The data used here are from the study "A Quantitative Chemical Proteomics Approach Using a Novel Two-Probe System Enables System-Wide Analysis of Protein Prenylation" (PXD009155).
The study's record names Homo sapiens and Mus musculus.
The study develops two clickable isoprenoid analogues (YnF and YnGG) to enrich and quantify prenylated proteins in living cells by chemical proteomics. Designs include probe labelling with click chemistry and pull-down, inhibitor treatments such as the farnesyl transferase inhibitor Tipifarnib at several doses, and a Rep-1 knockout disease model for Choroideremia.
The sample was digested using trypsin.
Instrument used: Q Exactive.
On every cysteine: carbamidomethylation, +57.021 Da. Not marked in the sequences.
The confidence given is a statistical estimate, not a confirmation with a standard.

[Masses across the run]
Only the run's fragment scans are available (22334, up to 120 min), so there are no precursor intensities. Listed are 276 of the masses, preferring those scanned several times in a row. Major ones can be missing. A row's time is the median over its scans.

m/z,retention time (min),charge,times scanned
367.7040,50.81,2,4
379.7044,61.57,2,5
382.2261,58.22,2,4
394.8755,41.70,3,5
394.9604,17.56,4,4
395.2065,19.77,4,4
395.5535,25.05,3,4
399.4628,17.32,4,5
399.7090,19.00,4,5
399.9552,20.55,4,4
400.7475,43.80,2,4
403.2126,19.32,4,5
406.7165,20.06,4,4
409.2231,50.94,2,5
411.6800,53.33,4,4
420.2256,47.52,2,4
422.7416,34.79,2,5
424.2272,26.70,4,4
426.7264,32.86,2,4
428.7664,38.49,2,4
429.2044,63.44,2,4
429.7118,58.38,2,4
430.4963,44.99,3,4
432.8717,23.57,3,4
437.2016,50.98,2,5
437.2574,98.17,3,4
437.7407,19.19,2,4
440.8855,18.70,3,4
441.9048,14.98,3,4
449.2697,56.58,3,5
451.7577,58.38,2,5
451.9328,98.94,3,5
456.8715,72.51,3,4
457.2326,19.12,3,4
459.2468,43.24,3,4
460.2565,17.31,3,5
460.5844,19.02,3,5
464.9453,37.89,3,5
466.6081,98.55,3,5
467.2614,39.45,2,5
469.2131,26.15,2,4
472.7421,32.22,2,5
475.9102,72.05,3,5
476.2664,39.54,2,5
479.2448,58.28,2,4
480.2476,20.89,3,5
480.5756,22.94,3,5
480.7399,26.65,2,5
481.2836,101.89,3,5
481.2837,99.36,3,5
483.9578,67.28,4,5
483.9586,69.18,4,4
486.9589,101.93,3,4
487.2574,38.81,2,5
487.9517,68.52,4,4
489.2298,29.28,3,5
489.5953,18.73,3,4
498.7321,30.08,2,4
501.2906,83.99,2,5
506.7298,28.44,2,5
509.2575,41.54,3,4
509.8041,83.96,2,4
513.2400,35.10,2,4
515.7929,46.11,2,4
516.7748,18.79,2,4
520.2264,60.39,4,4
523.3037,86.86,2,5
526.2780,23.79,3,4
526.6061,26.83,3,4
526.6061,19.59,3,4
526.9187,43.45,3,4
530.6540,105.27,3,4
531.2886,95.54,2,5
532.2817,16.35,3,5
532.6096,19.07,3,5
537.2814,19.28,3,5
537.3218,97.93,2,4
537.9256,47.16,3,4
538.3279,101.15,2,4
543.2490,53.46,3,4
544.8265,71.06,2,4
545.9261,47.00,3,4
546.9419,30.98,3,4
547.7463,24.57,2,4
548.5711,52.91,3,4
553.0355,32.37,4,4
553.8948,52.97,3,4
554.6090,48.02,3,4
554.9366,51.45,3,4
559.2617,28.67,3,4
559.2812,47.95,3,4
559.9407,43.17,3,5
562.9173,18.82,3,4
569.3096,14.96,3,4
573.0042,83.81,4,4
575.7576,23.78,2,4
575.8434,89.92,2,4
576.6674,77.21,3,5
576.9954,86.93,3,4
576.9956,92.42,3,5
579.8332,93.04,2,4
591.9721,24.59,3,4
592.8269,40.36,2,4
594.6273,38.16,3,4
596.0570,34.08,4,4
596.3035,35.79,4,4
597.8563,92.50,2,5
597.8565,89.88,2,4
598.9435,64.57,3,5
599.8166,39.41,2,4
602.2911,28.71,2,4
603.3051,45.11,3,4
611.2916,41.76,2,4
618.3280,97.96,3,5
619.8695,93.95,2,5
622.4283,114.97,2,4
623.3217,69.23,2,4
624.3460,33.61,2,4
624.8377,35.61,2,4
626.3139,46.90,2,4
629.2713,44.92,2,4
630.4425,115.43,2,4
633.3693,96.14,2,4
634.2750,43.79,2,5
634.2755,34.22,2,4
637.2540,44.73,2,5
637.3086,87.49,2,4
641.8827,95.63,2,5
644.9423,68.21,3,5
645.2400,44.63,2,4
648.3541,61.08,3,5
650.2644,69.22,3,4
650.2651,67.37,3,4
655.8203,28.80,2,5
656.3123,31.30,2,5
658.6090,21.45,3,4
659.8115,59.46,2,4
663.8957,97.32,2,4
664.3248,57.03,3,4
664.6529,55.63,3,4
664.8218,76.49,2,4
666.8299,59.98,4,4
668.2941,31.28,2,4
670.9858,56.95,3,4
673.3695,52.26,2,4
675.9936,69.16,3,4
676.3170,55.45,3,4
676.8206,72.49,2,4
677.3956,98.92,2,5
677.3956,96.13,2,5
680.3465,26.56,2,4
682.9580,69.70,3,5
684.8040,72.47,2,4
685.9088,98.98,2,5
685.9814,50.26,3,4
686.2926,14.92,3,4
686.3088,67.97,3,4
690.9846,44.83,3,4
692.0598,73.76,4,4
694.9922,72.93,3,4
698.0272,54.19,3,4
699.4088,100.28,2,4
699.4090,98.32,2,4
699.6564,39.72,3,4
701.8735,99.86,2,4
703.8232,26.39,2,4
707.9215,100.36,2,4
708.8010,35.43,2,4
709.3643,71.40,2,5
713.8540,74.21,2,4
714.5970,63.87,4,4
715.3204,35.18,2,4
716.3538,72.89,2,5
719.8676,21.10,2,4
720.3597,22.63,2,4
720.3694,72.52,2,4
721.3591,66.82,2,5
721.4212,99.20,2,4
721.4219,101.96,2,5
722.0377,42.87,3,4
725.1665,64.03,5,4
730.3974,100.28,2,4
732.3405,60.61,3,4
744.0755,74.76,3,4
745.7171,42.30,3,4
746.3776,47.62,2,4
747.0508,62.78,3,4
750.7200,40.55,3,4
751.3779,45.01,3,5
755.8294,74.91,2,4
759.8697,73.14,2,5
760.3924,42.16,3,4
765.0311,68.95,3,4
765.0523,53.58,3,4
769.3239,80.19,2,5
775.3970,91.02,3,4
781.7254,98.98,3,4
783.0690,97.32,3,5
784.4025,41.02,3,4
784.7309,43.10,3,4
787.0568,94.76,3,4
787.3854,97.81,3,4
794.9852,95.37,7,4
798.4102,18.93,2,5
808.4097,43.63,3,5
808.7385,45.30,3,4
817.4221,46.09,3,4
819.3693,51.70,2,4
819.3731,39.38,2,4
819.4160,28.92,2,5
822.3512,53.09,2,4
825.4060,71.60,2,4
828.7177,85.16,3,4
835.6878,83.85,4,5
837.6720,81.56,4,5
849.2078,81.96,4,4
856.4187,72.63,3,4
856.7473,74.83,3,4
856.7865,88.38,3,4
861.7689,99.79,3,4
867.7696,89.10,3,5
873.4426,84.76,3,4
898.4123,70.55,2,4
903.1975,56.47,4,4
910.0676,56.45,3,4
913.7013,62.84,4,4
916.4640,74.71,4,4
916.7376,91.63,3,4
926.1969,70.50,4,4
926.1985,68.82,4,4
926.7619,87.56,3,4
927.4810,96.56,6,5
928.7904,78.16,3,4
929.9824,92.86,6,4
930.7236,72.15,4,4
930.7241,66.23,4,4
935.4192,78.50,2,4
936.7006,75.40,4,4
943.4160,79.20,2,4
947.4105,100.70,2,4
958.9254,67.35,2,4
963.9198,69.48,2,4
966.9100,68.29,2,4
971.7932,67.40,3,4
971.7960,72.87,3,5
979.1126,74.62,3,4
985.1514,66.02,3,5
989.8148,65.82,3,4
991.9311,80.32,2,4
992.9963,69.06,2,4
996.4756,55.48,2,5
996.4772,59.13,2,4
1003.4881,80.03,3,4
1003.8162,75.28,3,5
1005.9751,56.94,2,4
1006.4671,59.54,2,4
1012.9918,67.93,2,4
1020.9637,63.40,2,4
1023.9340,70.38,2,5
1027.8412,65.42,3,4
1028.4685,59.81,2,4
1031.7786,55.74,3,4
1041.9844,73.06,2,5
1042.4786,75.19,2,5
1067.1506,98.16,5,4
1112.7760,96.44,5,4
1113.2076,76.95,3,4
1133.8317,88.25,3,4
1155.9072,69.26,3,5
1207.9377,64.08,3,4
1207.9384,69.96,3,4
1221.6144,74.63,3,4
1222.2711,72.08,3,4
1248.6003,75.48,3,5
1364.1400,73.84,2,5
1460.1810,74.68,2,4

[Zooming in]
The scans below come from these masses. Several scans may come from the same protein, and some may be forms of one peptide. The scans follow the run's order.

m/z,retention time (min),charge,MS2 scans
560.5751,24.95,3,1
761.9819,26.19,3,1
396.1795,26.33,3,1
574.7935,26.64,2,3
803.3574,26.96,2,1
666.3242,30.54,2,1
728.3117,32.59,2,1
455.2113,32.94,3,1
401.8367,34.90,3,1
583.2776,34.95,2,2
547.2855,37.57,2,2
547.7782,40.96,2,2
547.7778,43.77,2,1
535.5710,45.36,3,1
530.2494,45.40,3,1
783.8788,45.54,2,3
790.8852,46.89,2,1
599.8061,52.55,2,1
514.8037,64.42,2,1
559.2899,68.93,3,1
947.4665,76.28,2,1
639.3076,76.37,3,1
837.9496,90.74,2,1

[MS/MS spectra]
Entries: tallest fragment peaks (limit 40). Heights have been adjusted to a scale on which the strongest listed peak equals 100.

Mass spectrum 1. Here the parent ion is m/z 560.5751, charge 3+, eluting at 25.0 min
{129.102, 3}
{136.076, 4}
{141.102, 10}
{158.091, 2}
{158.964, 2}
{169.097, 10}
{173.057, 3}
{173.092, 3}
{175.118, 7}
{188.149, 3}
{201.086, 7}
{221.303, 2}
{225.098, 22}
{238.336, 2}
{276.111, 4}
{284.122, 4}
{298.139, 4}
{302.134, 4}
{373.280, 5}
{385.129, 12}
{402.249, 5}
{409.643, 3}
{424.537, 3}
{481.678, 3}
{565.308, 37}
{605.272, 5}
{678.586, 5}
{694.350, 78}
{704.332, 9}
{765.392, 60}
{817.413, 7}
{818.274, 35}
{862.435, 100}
Annotated peaks: {"y1 +R": 175.118, "y3 +NL": 402.249, "y4 +Y": 565.308, "y5 +E": 694.350, "y6 +A": 765.392, "y7 +P": 862.435, "b2 +SH": 225.098, "b3 +C": 385.129, "b8": 818.274, "b8(2+)": 409.643, "y1-17": 158.091, "PA-28 internal": 141.102, "PA internal": 169.097, "GD internal": 173.057, "AE-28 internal": 173.092, "AE internal": 201.086, "DPA internal": 284.122, "PAE internal": 298.139, "Imm-Y": 136.076}
Sequence: SHCSSSGDPAEYNLR [0.99]
From: Prelamin-A/C (LMNA, P02545)

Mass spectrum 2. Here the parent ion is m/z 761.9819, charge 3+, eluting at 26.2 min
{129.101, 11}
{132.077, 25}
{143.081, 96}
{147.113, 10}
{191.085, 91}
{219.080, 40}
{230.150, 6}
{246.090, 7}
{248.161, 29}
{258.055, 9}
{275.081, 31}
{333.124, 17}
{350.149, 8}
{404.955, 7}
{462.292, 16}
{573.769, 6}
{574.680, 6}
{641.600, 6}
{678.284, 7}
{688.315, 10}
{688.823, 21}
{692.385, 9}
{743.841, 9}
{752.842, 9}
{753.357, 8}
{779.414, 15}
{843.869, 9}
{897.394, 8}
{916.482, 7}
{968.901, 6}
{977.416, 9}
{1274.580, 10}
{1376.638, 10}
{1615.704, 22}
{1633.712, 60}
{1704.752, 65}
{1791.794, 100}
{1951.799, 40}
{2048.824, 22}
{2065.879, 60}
Annotated peaks: {"y1 +K": 147.113, "y2 +T": 248.161, "y4 +TL": 462.292, "y6 +TE": 692.385, "y7 +S": 779.414, "y8 +H": 916.482, "y11 +END": 1274.580, "y12(2+) +T": 688.315, "y13(2+) +E": 752.842, "y14 +E": 1633.712, "y15 +A": 1704.752, "y16 +S": 1791.794, "y17 +C": 1951.799, "y18 +N": 2065.879, "b2 +SM": 219.080, "b3 +N": 333.124, "y1-18": 129.101, "y2-18": 230.150, "y13-18(2+)": 743.841, "y14-18": 1615.704, "y15-18(2+)": 843.869, "y18-17": 2048.824, "a2": 191.085, "MN internal": 246.090, "NC internal": 275.081}
Sequence: SMNCSAEETENDHSTETLTK [0.99]
From: Centrosomal protein of 85 kDa-like (CEP85L, Q5SZL2)

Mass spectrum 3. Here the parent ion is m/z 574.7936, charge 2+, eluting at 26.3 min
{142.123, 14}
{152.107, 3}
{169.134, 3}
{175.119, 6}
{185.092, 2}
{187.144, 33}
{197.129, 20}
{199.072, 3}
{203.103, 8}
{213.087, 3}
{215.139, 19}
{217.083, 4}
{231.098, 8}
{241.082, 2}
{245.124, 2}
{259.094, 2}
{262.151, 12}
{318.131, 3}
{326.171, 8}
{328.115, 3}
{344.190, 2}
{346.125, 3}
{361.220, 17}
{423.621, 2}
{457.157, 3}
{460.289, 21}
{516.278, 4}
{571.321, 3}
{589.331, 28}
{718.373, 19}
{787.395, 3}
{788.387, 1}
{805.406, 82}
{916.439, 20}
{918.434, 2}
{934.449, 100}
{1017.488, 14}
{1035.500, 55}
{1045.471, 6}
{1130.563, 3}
Annotated peaks: {"y1 +R": 175.119, "y2 +S": 262.151, "y3 +V": 361.220, "y4 +V": 460.289, "y5 +E": 589.331, "y6 +E": 718.373, "y7 +S": 805.406, "y8 +E": 934.449, "y9 +T": 1035.500, "b2 +IT": 215.139, "y2-17": 245.124, "y3-17": 344.190, "y5-18": 571.321, "y7-18": 787.395, "y7-17": 788.387, "y8-18": 916.439, "y9-18": 1017.488, "b2-18": 197.129, "b3-18": 326.171, "a2": 187.144, "ES-18 internal": 199.072, "TE-28 internal": 203.103, "TE-18 internal": 213.087, "ES internal": 217.083, "TE internal": 231.098, "EE-18 internal": 241.082, "EE internal": 259.094, "TES internal": 318.131, "ESE-18 internal": 328.115, "ESE internal": 346.125}
Sequence: ITESEEVVSR [0.99]
From: Prelamin-A/C (LMNA, P02545)

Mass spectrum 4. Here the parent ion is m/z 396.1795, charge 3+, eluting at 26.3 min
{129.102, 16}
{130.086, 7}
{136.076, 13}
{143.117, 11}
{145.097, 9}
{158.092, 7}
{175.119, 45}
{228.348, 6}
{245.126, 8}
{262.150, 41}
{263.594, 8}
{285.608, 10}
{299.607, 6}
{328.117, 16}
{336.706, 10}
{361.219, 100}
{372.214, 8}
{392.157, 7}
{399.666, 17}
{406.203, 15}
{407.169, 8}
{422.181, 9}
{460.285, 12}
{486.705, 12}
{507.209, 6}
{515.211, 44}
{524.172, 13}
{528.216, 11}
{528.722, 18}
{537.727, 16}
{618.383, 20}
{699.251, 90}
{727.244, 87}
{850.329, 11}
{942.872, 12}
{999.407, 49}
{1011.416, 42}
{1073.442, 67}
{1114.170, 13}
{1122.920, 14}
Compared with scan 3, the neutral mass is about 37.94 Da heavier. Shared peaks include that scan's y1, y2, y3 and y4. Shifted by that mass: that scan's y9 to 1073.442.
Annotated peaks: {"y1 +R": 175.119, "y2 +S": 262.150, "y3 +V": 361.219, "y4 +V": 460.285, "y7(2+) +SE[Cation:Ca]E": 422.181, "y8(2+) +E": 486.705, "y9 +T": 1073.442, "b6": 727.244, "y1-17": 158.092, "y2-17": 245.126, "y9-18(2+)": 528.216, "a6": 699.251}
Sequence: ITESEEVVSR with a calcium ion in place of two protons (+37.947 Da) (unlocalised) [0.90]
From: Prelamin-A/C (LMNA, P02545)

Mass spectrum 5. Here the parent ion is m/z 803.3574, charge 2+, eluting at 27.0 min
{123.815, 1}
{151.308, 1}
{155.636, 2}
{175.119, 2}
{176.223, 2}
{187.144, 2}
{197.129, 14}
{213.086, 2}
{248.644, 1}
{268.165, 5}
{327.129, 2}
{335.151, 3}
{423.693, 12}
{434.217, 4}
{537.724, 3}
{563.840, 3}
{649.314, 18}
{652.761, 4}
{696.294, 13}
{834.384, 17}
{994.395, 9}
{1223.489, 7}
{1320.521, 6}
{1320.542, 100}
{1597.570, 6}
Annotated peaks: {"y1 +R": 175.119, "y2 +C": 335.151, "y3 +V": 434.217, "y6 +GGT": 649.314, "y8 +GQ": 834.384, "y11 +DNC": 1223.489, "y12 +P": 1320.542, "y13(2+) +A": 696.294, "b2-18": 197.129, "b3-18": 268.165, "a2": 187.144, "PD internal": 213.086, "PDN internal": 327.129}
Sequence: LTAPDNCGQGGTVCR [0.99]
From: Centrosomal protein of 85 kDa-like (CEP85L, Q5SZL2)

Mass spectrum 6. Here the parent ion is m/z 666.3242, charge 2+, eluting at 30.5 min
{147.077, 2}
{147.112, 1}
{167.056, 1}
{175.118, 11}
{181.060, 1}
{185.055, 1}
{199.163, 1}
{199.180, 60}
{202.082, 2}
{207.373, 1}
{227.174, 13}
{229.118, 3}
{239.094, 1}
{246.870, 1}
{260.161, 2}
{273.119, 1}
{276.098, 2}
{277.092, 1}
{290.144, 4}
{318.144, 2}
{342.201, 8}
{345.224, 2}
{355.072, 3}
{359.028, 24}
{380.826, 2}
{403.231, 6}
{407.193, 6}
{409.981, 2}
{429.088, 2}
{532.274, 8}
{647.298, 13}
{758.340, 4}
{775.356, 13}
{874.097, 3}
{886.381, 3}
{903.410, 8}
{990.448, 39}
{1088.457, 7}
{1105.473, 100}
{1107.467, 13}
Annotated peaks: {"y1 +R": 175.118, "y2 +D": 290.144, "y3 +I": 403.231, "y4 +E": 532.274, "y5 +D": 647.298, "y6 +Q": 775.356, "y7 +Q": 903.410, "y8 +S": 990.448, "y9 +D": 1105.473, "b2 +II": 227.174, "b3 +D": 342.201, "y2-17": 273.119, "y7-17": 886.381, "y9-17": 1088.457, "a2": 199.180, "ID internal": 229.118}
Sequence: IIDSQQDEIDR [0.99]
From: Centrosomal protein of 85 kDa-like (CEP85L, Q5SZL2)

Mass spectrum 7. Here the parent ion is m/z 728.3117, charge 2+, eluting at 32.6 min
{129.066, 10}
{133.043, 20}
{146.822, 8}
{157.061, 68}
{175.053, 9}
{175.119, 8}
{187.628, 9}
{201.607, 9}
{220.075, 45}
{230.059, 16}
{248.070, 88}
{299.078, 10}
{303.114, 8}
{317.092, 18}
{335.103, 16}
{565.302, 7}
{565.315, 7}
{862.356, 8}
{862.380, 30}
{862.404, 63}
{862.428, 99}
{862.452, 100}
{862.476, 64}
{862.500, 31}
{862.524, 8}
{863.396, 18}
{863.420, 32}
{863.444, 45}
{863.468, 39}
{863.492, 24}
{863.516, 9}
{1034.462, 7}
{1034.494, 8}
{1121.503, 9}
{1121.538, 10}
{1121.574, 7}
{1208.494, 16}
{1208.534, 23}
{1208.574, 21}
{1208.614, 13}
Against scan 1, the neutral mass is about 224.09 Da lighter. Recurring here: that scan's y1, y4 and y7.
Annotated peaks: {"y1 +R": 175.119, "y4 +YNL": 565.315, "y7 +PAE": 862.452, "y9 +GD": 1034.494, "y10 +S": 1121.538, "y11 +S": 1208.574, "b2 +CS": 248.070, "b3 +S": 335.103, "b2-18": 230.059, "b3-18": 317.092, "a1": 133.043, "a2": 220.075}
Sequence: CSSSGDPAEYNLR [0.99]
From: Prelamin-A/C (LMNA, P02545)

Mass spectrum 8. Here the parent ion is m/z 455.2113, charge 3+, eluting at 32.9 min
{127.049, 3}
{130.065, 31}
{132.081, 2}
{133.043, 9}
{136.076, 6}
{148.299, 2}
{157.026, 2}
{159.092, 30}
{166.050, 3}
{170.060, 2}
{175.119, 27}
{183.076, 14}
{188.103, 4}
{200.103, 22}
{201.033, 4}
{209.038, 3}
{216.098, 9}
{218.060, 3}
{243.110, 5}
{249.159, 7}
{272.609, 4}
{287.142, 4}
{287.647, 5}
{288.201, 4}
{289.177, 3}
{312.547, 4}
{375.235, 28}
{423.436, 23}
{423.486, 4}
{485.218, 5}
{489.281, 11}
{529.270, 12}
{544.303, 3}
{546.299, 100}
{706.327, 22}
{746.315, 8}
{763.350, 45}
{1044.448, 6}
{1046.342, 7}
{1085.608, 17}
Annotated peaks: {"y1 +R": 175.119, "y2 +L": 288.201, "y3 +S": 375.235, "y4 +N": 489.281, "y5 +G": 546.299, "y6 +C": 706.327, "y7 +G": 763.350, "b2 +AQ": 200.103, "y5-17": 529.270, "b2-17": 183.076, "NT-28 internal": 188.103, "NT internal": 216.098, "GC internal": 218.060, "QN internal": 243.110, "Imm-C(cam)": 133.043, "Imm-W": 159.092}
Sequence: AQNTWGCGNSLR [0.99]
From: Prelamin-A/C (LMNA, P02545)

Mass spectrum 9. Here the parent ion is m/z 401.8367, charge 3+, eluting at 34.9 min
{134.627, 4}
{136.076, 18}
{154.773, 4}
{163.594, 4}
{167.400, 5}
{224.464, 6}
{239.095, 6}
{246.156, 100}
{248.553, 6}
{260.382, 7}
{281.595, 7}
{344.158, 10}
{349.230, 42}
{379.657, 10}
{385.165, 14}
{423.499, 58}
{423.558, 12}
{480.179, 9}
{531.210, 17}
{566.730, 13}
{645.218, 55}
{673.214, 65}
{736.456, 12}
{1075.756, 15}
Annotated peaks: {"y2 +AR": 246.156, "y7(2+)": 385.165, "y9(2+) +YE": 531.210, "y10(2+) +A": 566.730, "b6": 673.214, "y3-17": 344.158, "a6": 645.218, "Imm-Y": 136.076}
Sequence: AAYEAELGDAR, carrying a calcium ion in place of two protons (+37.947 Da) at an undetermined site [0.90]
From: Prelamin-A/C (LMNA, P02545)

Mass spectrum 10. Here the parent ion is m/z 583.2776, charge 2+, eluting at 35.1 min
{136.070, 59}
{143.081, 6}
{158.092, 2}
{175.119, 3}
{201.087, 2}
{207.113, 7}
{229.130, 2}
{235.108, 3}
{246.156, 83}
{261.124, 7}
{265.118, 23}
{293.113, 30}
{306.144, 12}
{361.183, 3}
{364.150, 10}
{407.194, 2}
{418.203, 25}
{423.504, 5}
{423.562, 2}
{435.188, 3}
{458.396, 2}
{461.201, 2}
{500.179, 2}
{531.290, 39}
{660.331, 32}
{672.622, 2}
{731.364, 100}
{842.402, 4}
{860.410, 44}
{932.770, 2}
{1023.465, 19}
Annotated peaks: {"y1 +R": 175.119, "y2 +A": 246.156, "y3 +D": 361.183, "y4 +G": 418.203, "y5 +L": 531.290, "y6 +E": 660.331, "y7 +A": 731.364, "y8 +E": 860.410, "y9 +Y": 1023.465, "b2 +AA": 143.081, "b3 +Y": 306.144, "b4 +E": 435.188, "y1-17": 158.092, "y2-17": 229.130, "y8-18": 842.402, "a4": 407.194, "EA internal": 201.087, "AY-28 internal": 207.113, "AY internal": 235.108, "YE-28 internal": 265.118, "YE internal": 293.113, "AYE internal": 364.150}
Sequence: AAYEAELGDAR [0.99]
From: Prelamin-A/C (LMNA, P02545)

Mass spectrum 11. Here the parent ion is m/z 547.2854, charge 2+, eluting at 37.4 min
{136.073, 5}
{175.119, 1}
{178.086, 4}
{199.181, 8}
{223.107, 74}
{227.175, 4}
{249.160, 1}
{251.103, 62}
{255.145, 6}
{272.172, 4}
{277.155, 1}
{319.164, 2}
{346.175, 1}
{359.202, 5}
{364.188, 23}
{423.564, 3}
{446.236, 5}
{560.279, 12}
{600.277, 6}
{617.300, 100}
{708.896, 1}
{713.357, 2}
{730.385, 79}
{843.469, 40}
Annotated peaks: {"y1 +R": 175.119, "y2 +P": 272.172, "y3 +S": 359.202, "y4 +S": 446.236, "y5 +N": 560.279, "y6 +G": 617.300, "y7 +L": 730.385, "y8 +L": 843.469, "b2 +SY": 251.103, "b3 +L": 364.188, "y2-17": 255.145, "y6-17": 600.277, "y7-17": 713.357, "b3-18": 346.175, "a2": 223.107, "LL-28 internal": 199.181, "LL internal": 227.175, "YL-28 internal": 249.160, "YL internal": 277.155, "Imm-Y": 136.073}
Sequence: SYLLGNSSPR [0.99]
From: Prelamin-A/C (LMNA, P02545)

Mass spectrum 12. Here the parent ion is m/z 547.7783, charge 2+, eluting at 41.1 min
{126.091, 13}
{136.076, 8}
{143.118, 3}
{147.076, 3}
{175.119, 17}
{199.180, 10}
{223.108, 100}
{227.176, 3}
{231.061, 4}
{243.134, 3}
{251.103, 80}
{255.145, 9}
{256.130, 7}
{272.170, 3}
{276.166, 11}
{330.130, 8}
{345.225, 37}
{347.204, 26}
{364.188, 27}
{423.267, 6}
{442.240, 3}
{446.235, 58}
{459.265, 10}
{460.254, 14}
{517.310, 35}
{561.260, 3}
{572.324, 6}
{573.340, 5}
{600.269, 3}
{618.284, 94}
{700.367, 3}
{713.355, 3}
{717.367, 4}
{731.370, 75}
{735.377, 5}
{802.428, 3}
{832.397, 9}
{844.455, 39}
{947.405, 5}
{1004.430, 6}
Compared with scan 11, the neutral mass is about 0.99 Da heavier. The peaks in common include scan 11's b2, b3, y1, y2 and y4. Moved by the same mass: that scan's y5 to 561.260, y6 to 618.284, y7 to 731.370, y8 to 844.455.
Annotated peaks: {"y1 +R": 175.119, "y2 +P": 272.170, "y4 +SS": 446.235, "y5 +N[Deamidated]": 561.260, "y6 +G": 618.284, "y7 +L": 731.370, "y8 +L": 844.455, "b2 +SY": 251.103, "b3 +L": 364.188, "y2-17": 255.145, "y6-18": 600.269, "y7-18": 713.355, "b4-18": 459.265, "a2": 223.108, "LL-28 internal": 199.180, "LL internal": 227.176, "Imm-Y": 136.076}
Sequence: SYLLGN[Deamidated]SSPR [0.99]
From: Prelamin-A/C (LMNA, P02545)

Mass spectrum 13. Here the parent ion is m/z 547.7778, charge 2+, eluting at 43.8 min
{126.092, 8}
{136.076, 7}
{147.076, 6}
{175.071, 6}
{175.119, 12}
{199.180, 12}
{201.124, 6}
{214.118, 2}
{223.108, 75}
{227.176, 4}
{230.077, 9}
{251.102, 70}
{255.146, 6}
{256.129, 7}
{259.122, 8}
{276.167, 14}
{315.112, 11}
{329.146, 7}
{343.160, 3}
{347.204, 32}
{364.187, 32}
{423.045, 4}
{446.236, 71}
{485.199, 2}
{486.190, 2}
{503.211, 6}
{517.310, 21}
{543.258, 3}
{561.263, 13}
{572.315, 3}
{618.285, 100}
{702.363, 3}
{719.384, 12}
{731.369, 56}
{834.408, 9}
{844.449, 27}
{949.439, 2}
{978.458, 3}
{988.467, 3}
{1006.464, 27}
The same precursor as scan 12, but 3 min later. The peaks in common include scan 12's b2, b3, y1, y4, y5, y6, y7 and y8.
Annotated peaks: {"y1 +R": 175.119, "y4 +SSP": 446.236, "y5 +N[Deamidated]": 561.263, "y6 +G": 618.285, "y7 +L": 731.369, "y8 +L": 844.449, "b2 +SY": 251.102, "b3 +L": 364.187, "y2-17": 255.146, "a2": 223.108, "SS-28 internal": 147.076, "SS internal": 175.071, "LL-28 internal": 199.180, "LL internal": 227.176, "Imm-Y": 136.076}
Sequence: SYLLGN[Deamidated]SSPR [0.99]
From: Prelamin-A/C (LMNA, P02545)

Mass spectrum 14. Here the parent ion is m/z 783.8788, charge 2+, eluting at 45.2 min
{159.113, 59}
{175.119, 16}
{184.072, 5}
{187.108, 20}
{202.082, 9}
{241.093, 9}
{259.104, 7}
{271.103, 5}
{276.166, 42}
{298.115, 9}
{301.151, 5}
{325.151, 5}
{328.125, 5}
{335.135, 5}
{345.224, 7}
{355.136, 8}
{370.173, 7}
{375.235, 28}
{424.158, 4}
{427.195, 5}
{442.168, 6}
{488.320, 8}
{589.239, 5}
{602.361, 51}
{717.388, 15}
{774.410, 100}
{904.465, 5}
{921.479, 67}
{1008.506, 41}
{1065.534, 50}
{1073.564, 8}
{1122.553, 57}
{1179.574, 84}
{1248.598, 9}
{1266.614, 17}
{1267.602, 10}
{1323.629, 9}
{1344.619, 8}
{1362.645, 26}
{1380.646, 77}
Annotated peaks: {"y1 +R": 175.119, "y2 +T": 276.166, "y3 +V": 375.235, "y4 +L": 488.320, "y5 +N": 602.361, "y6 +D": 717.388, "y7 +G": 774.410, "y8 +F": 921.479, "y9 +S": 1008.506, "y10 +G": 1065.534, "y11 +G": 1122.553, "y12 +G": 1179.574, "y13 +S": 1266.614, "y14 +G": 1323.629, "y15 +G": 1380.646, "b2 +SV": 187.108, "b4 +GG": 301.151, "y13-18": 1248.598, "y15-18": 1362.645, "b5-18": 370.173, "b6-18": 427.195, "a2": 159.113, "GGS-18 internal": 184.072, "GGS internal": 202.082, "GGSG internal": 259.104}
Sequence: SVGGSGGGSFGDNLVTR [0.99]
From: Prelamin-A/C (LMNA, P02545)

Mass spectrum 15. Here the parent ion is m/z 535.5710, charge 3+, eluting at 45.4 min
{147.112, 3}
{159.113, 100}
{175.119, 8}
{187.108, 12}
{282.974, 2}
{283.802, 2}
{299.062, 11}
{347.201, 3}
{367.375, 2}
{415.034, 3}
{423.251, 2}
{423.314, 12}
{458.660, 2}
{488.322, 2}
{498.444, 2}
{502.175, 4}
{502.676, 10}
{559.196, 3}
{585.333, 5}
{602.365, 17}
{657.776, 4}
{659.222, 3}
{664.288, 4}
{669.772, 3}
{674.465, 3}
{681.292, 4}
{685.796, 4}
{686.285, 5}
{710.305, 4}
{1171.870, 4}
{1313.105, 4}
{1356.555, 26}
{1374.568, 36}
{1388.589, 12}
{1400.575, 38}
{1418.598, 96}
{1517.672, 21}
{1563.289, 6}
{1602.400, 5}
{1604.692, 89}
Annotated peaks: {"y1 +R": 175.119, "y4 +LVT": 488.322, "y5 +N": 602.365, "y14(2+)": 681.292, "y15 +G": 1418.598, "y16 +V": 1517.672, "b2 +SV": 187.108, "y5-17": 585.333, "y15-18": 1400.575, "a2": 159.113, "precursor": 1604.692}
Sequence: SVGGSGGGSFGDNLVTR and a calcium ion in place of two protons (+37.947 Da), position not fixed by the fragments [0.40]
From: Prelamin-A/C (LMNA, P02545), if the peptide is right

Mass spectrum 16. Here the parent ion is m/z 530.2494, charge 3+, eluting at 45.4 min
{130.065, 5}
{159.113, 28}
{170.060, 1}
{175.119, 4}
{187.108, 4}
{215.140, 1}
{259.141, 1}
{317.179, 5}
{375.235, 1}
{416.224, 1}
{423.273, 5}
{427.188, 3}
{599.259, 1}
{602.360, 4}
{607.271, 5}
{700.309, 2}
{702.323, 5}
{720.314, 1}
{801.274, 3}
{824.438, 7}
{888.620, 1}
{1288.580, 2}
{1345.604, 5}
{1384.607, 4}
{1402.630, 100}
Annotated peaks: {"y1 +R": 175.119, "y3 +VT": 375.235, "y5 +NL": 602.360, "y13": 1288.580, "y14 +G": 1345.604, "y15 +G": 1402.630, "b2 +SV": 187.108, "y2-17": 259.141, "y15-18": 1384.607, "b6-18": 427.188, "a2": 159.113}
Sequence: SVGGSGGGSFGDNLVTR plus a sodium ion in place of a proton (+21.982 Da), site not determined [0.40]
From: Prelamin-A/C (LMNA, P02545), if the peptide is right

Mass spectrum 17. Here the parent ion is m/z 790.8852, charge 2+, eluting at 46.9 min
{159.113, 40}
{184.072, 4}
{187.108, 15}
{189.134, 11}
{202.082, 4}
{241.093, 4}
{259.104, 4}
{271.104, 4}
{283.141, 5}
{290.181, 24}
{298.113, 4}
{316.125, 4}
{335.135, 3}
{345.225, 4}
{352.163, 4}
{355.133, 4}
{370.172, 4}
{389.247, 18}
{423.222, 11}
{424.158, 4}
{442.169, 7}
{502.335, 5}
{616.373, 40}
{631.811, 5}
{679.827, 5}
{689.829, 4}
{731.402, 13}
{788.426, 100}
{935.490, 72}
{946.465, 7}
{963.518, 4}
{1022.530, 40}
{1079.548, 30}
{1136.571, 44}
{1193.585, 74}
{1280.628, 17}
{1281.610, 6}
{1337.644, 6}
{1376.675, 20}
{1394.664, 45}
Relative to scan 14, this peptide measures about 14.01 Da heavier. The peaks in common include that scan's b2. Moved by the same mass: scan 14's y1 to 189.134, y2 to 290.181, y3 to 389.247, y4 to 502.335, y5 to 616.373.
Annotated peaks: {"y1 +R[Methyl]": 189.134, "y2 +T": 290.181, "y3 +V": 389.247, "y4 +L": 502.335, "y5 +N": 616.373, "y6 +D": 731.402, "y7 +G": 788.426, "y8 +F": 935.490, "y9 +S": 1022.530, "y10 +G": 1079.548, "y11 +G": 1136.571, "y12 +G": 1193.585, "y13 +S": 1280.628, "y14 +G": 1337.644, "y15 +G": 1394.664, "b2 +SV": 187.108, "y13-18(2+)": 631.811, "b4-18": 283.141, "b5-18": 370.172, "a2": 159.113, "GGS-18 internal": 184.072, "GGS internal": 202.082, "GGSG internal": 259.104}
Sequence: SVGGSGGGSFGDNLVTR[Methyl] [0.90]
From: Prelamin-A/C (LMNA, P02545)

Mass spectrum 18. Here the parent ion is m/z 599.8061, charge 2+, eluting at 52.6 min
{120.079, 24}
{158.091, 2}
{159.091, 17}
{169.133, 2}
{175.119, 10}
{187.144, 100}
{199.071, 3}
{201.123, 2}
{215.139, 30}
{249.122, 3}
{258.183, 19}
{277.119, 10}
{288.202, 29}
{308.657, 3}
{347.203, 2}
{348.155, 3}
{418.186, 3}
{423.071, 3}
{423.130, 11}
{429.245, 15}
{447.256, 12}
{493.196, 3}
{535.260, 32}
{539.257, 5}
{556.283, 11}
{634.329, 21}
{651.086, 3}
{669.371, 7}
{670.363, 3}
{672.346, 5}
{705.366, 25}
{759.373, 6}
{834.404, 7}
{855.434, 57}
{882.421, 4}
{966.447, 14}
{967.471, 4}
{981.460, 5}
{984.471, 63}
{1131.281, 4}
Annotated peaks: {"y1 +R": 175.119, "y2 +L": 288.202, "y4 +H[Oxidation]D": 556.283, "y5 +L": 669.371, "y7 +GE": 855.434, "y8 +E": 984.471, "b2 +TL": 215.139, "y1-17": 158.091, "y4-17": 539.257, "a2": 187.144}
Sequence: TLEGELH[Oxidation]DLR [0.75]
From: Prelamin-A/C (LMNA, P02545), if the peptide is right

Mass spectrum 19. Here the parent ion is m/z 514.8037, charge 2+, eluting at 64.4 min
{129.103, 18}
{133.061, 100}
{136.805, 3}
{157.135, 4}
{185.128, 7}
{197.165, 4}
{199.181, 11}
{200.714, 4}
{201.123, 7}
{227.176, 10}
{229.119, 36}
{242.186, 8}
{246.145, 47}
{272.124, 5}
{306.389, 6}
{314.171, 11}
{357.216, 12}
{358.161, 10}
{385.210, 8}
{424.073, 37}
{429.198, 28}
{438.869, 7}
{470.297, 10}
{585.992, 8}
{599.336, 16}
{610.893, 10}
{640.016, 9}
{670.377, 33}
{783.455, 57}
Annotated peaks: {"y1 +N": 133.061, "y2 +L": 246.145, "b2 +LK": 242.186, "b3 +D": 357.216, "b4 +L": 470.297, "b5 +E": 599.336, "b6 +A": 670.377, "b7 +L": 783.455, "y2-17": 229.119, "AL-28 internal": 157.135, "AL internal": 185.128, "LL-28 internal": 199.181, "LL internal": 227.176, "LEA internal": 314.171, "DLE internal": 358.161, "DLEA internal": 429.198}
Sequence: LKDLEALLN [0.99]
From: Prelamin-A/C (LMNA, P02545)

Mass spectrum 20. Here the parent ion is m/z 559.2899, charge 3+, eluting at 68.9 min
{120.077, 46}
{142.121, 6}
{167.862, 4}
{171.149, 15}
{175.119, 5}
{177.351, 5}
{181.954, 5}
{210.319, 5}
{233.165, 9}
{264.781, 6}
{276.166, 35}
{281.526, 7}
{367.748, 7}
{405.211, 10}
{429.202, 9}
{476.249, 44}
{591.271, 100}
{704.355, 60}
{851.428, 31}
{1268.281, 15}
Annotated peaks: {"y1 +R": 175.119, "y2 +T": 276.166, "y3 +E": 405.211, "y4 +A": 476.249, "y5 +D": 591.271, "y6 +L": 704.355, "y7 +F": 851.428, "a2": 171.149}
Sequence: VVEEAPSIFLDAETR [0.99]
From: Propionyl-CoA carboxylase alpha chain, mitochondrial (PCCA, P05165)

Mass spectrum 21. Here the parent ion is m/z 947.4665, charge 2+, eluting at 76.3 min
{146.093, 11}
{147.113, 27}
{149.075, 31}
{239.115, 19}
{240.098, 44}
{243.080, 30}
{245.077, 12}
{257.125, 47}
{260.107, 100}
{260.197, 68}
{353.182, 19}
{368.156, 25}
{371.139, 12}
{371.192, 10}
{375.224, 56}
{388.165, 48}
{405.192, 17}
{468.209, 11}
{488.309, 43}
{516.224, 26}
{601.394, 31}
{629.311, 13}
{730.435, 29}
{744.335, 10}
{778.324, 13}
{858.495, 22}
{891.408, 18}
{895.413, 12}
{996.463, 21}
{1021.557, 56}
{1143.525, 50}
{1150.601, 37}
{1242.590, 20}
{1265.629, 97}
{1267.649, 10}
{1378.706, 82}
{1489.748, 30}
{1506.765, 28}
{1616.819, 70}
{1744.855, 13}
Annotated peaks: {"y1 +K": 147.113, "y2 +I": 260.197, "y3 +D": 375.224, "y4 +L": 488.309, "y5 +L": 601.394, "y6 +E": 730.435, "y7 +Q": 858.495, "y8 +Y": 1021.557, "y9 +E": 1150.601, "y10 +D": 1265.629, "y11 +L": 1378.706, "y12 +Q": 1506.765, "b2 +MQ": 260.107, "b3 +Q": 388.165, "b4 +Q": 516.224, "b5 +L": 629.311, "b6 +D": 744.335, "y12-17": 1489.748, "y13-18": 1616.819, "b2-17": 243.080, "b3-17": 371.139, "DE internal": 245.077, "QQ internal": 257.125, "QEL-18 internal": 353.182, "QEL internal": 371.192}
Sequence: MQQQLDEYQELLDIK [0.99]
From: Prelamin-A/C (LMNA, P02545)
Another precursor seems to contribute: FSESTTVFTGQCFIDR, charge 2, m/z 947.94; its peaks: y7 895.413, y8 996.463, y9 1143.525, y10 1242.590

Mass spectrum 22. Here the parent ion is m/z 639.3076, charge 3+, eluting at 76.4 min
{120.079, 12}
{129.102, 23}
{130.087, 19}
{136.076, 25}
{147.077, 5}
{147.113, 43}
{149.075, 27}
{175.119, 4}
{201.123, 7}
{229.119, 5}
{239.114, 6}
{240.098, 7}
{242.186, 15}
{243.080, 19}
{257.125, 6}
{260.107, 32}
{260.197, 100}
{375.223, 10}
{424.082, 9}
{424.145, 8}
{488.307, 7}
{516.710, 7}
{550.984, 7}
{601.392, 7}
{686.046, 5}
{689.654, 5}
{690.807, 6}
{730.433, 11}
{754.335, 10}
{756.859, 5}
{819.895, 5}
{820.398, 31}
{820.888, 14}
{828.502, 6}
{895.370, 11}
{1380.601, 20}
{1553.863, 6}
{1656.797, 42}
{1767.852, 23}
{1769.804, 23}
Against scan 21, the neutral mass is about 21.98 Da heavier. Shared peaks include that scan's b2, y1, y2, y3, y4, y5 and y6.
Annotated peaks: {"y1 +K": 147.113, "y2 +I": 260.197, "y3 +D": 375.223, "y4 +L": 488.307, "y5 +L": 601.392, "y6 +E": 730.433, "y13": 1656.797, "b2 +MQ": 260.107, "b7": 895.370, "b14": 1769.804, "y1-18": 129.102, "y1-17": 130.087, "y2-18": 242.186, "y13-18(2+)": 819.895, "y13-17(2+)": 820.398, "y14-17": 1767.852, "b2-17": 243.080, "LD-28 internal": 201.123, "LD internal": 229.119, "QQ internal": 257.125, "Imm-Y": 136.076}
Sequence: MQQQLDEYQELLDIK + a sodium ion in place of a proton (+21.982 Da) (site open) [0.90]
From: Prelamin-A/C (LMNA, P02545)

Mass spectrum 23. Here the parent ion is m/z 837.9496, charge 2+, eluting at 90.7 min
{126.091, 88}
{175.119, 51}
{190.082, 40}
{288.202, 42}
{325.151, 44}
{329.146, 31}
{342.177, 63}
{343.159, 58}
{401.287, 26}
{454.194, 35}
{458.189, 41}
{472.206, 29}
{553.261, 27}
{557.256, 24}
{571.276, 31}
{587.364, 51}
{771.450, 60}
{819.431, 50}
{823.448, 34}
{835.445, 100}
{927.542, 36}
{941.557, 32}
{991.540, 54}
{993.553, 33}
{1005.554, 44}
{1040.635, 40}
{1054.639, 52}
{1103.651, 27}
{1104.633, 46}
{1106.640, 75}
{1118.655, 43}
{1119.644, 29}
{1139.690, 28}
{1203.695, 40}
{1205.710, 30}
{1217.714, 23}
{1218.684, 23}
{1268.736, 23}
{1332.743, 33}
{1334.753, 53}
Annotated peaks: {"y9": 991.540, "y10 +L": 1104.633, "y12 +LD": 1332.743, "b3 +IND": 343.159, "b5 +LD": 571.276, "b3-18": 325.151, "b5-18": 553.261}
Sequence: INDLDLKSSTLLDGK[Carbamyl] [0.35]
From: Kinesin-like protein KIF1B (KIF1B, O60333), if the peptide is right

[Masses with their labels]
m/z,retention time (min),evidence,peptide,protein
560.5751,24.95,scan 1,SHCSSSGDPAEYNLR,LMNA
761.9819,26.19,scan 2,SMNCSAEETENDHSTETLTK,CEP85L
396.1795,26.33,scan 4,ITESEEVVSR with a calcium ion in place of two protons (+37.947 Da) (unlocalised),LMNA
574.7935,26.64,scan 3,ITESEEVVSR,LMNA
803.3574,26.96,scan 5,LTAPDNCGQGGTVCR,CEP85L
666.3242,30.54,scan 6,IIDSQQDEIDR,CEP85L
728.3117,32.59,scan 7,CSSSGDPAEYNLR,LMNA
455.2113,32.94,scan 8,AQNTWGCGNSLR,LMNA
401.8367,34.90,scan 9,"AAYEAELGDAR plus a calcium ion in place of two protons (+37.947 Da), site not determined",LMNA
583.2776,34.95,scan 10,AAYEAELGDAR,LMNA
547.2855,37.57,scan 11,SYLLGNSSPR,LMNA
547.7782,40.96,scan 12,SYLLGN[Deamidated]SSPR,LMNA
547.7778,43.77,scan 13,SYLLGN[Deamidated]SSPR,LMNA
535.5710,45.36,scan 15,"SVGGSGGGSFGDNLVTR, carrying a calcium ion in place of two protons (+37.947 Da) at an undetermined site (only a guess)","LMNA, if the peptide is right"
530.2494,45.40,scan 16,"SVGGSGGGSFGDNLVTR, carrying a sodium ion in place of a proton (+21.982 Da) at an undetermined site (only a guess)","LMNA, if the peptide is right"
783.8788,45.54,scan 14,SVGGSGGGSFGDNLVTR,LMNA
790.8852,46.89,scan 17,SVGGSGGGSFGDNLVTR[Methyl],LMNA
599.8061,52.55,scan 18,TLEGELH[Oxidation]DLR (uncertain),"LMNA, if the peptide is right"
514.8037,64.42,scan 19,LKDLEALLN,LMNA
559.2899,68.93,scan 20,VVEEAPSIFLDAETR,PCCA
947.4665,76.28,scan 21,MQQQLDEYQELLDIK,LMNA
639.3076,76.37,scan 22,MQQQLDEYQELLDIK with a sodium ion in place of a proton (+21.982 Da); the site is not settled,LMNA
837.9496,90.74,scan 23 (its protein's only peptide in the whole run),INDLDLKSSTLLDGK[Carbamyl] (only a guess),"KIF1B, if the peptide is right (rests on one peptide)"

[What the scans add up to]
- Scans 1, 3, 4, 7, 8, 9, 10, 11, 12, 13, 14, 17, 19, 21 and 22: 9 peptides of Prelamin-A/C (LMNA, P02545). These scans cover residues 63-72, 79-89, 134-142, 352-366, 516-527, 568-582 and 628-654 of its 664 residues. Scans 15, 16 and 18 may belong here too.
- Scans 2, 5 and 6: 3 peptides of Centrosomal protein of 85 kDa-like (CEP85L, Q5SZL2). These scans cover residues 162-176, 622-632 and 752-771 of its 805 residues.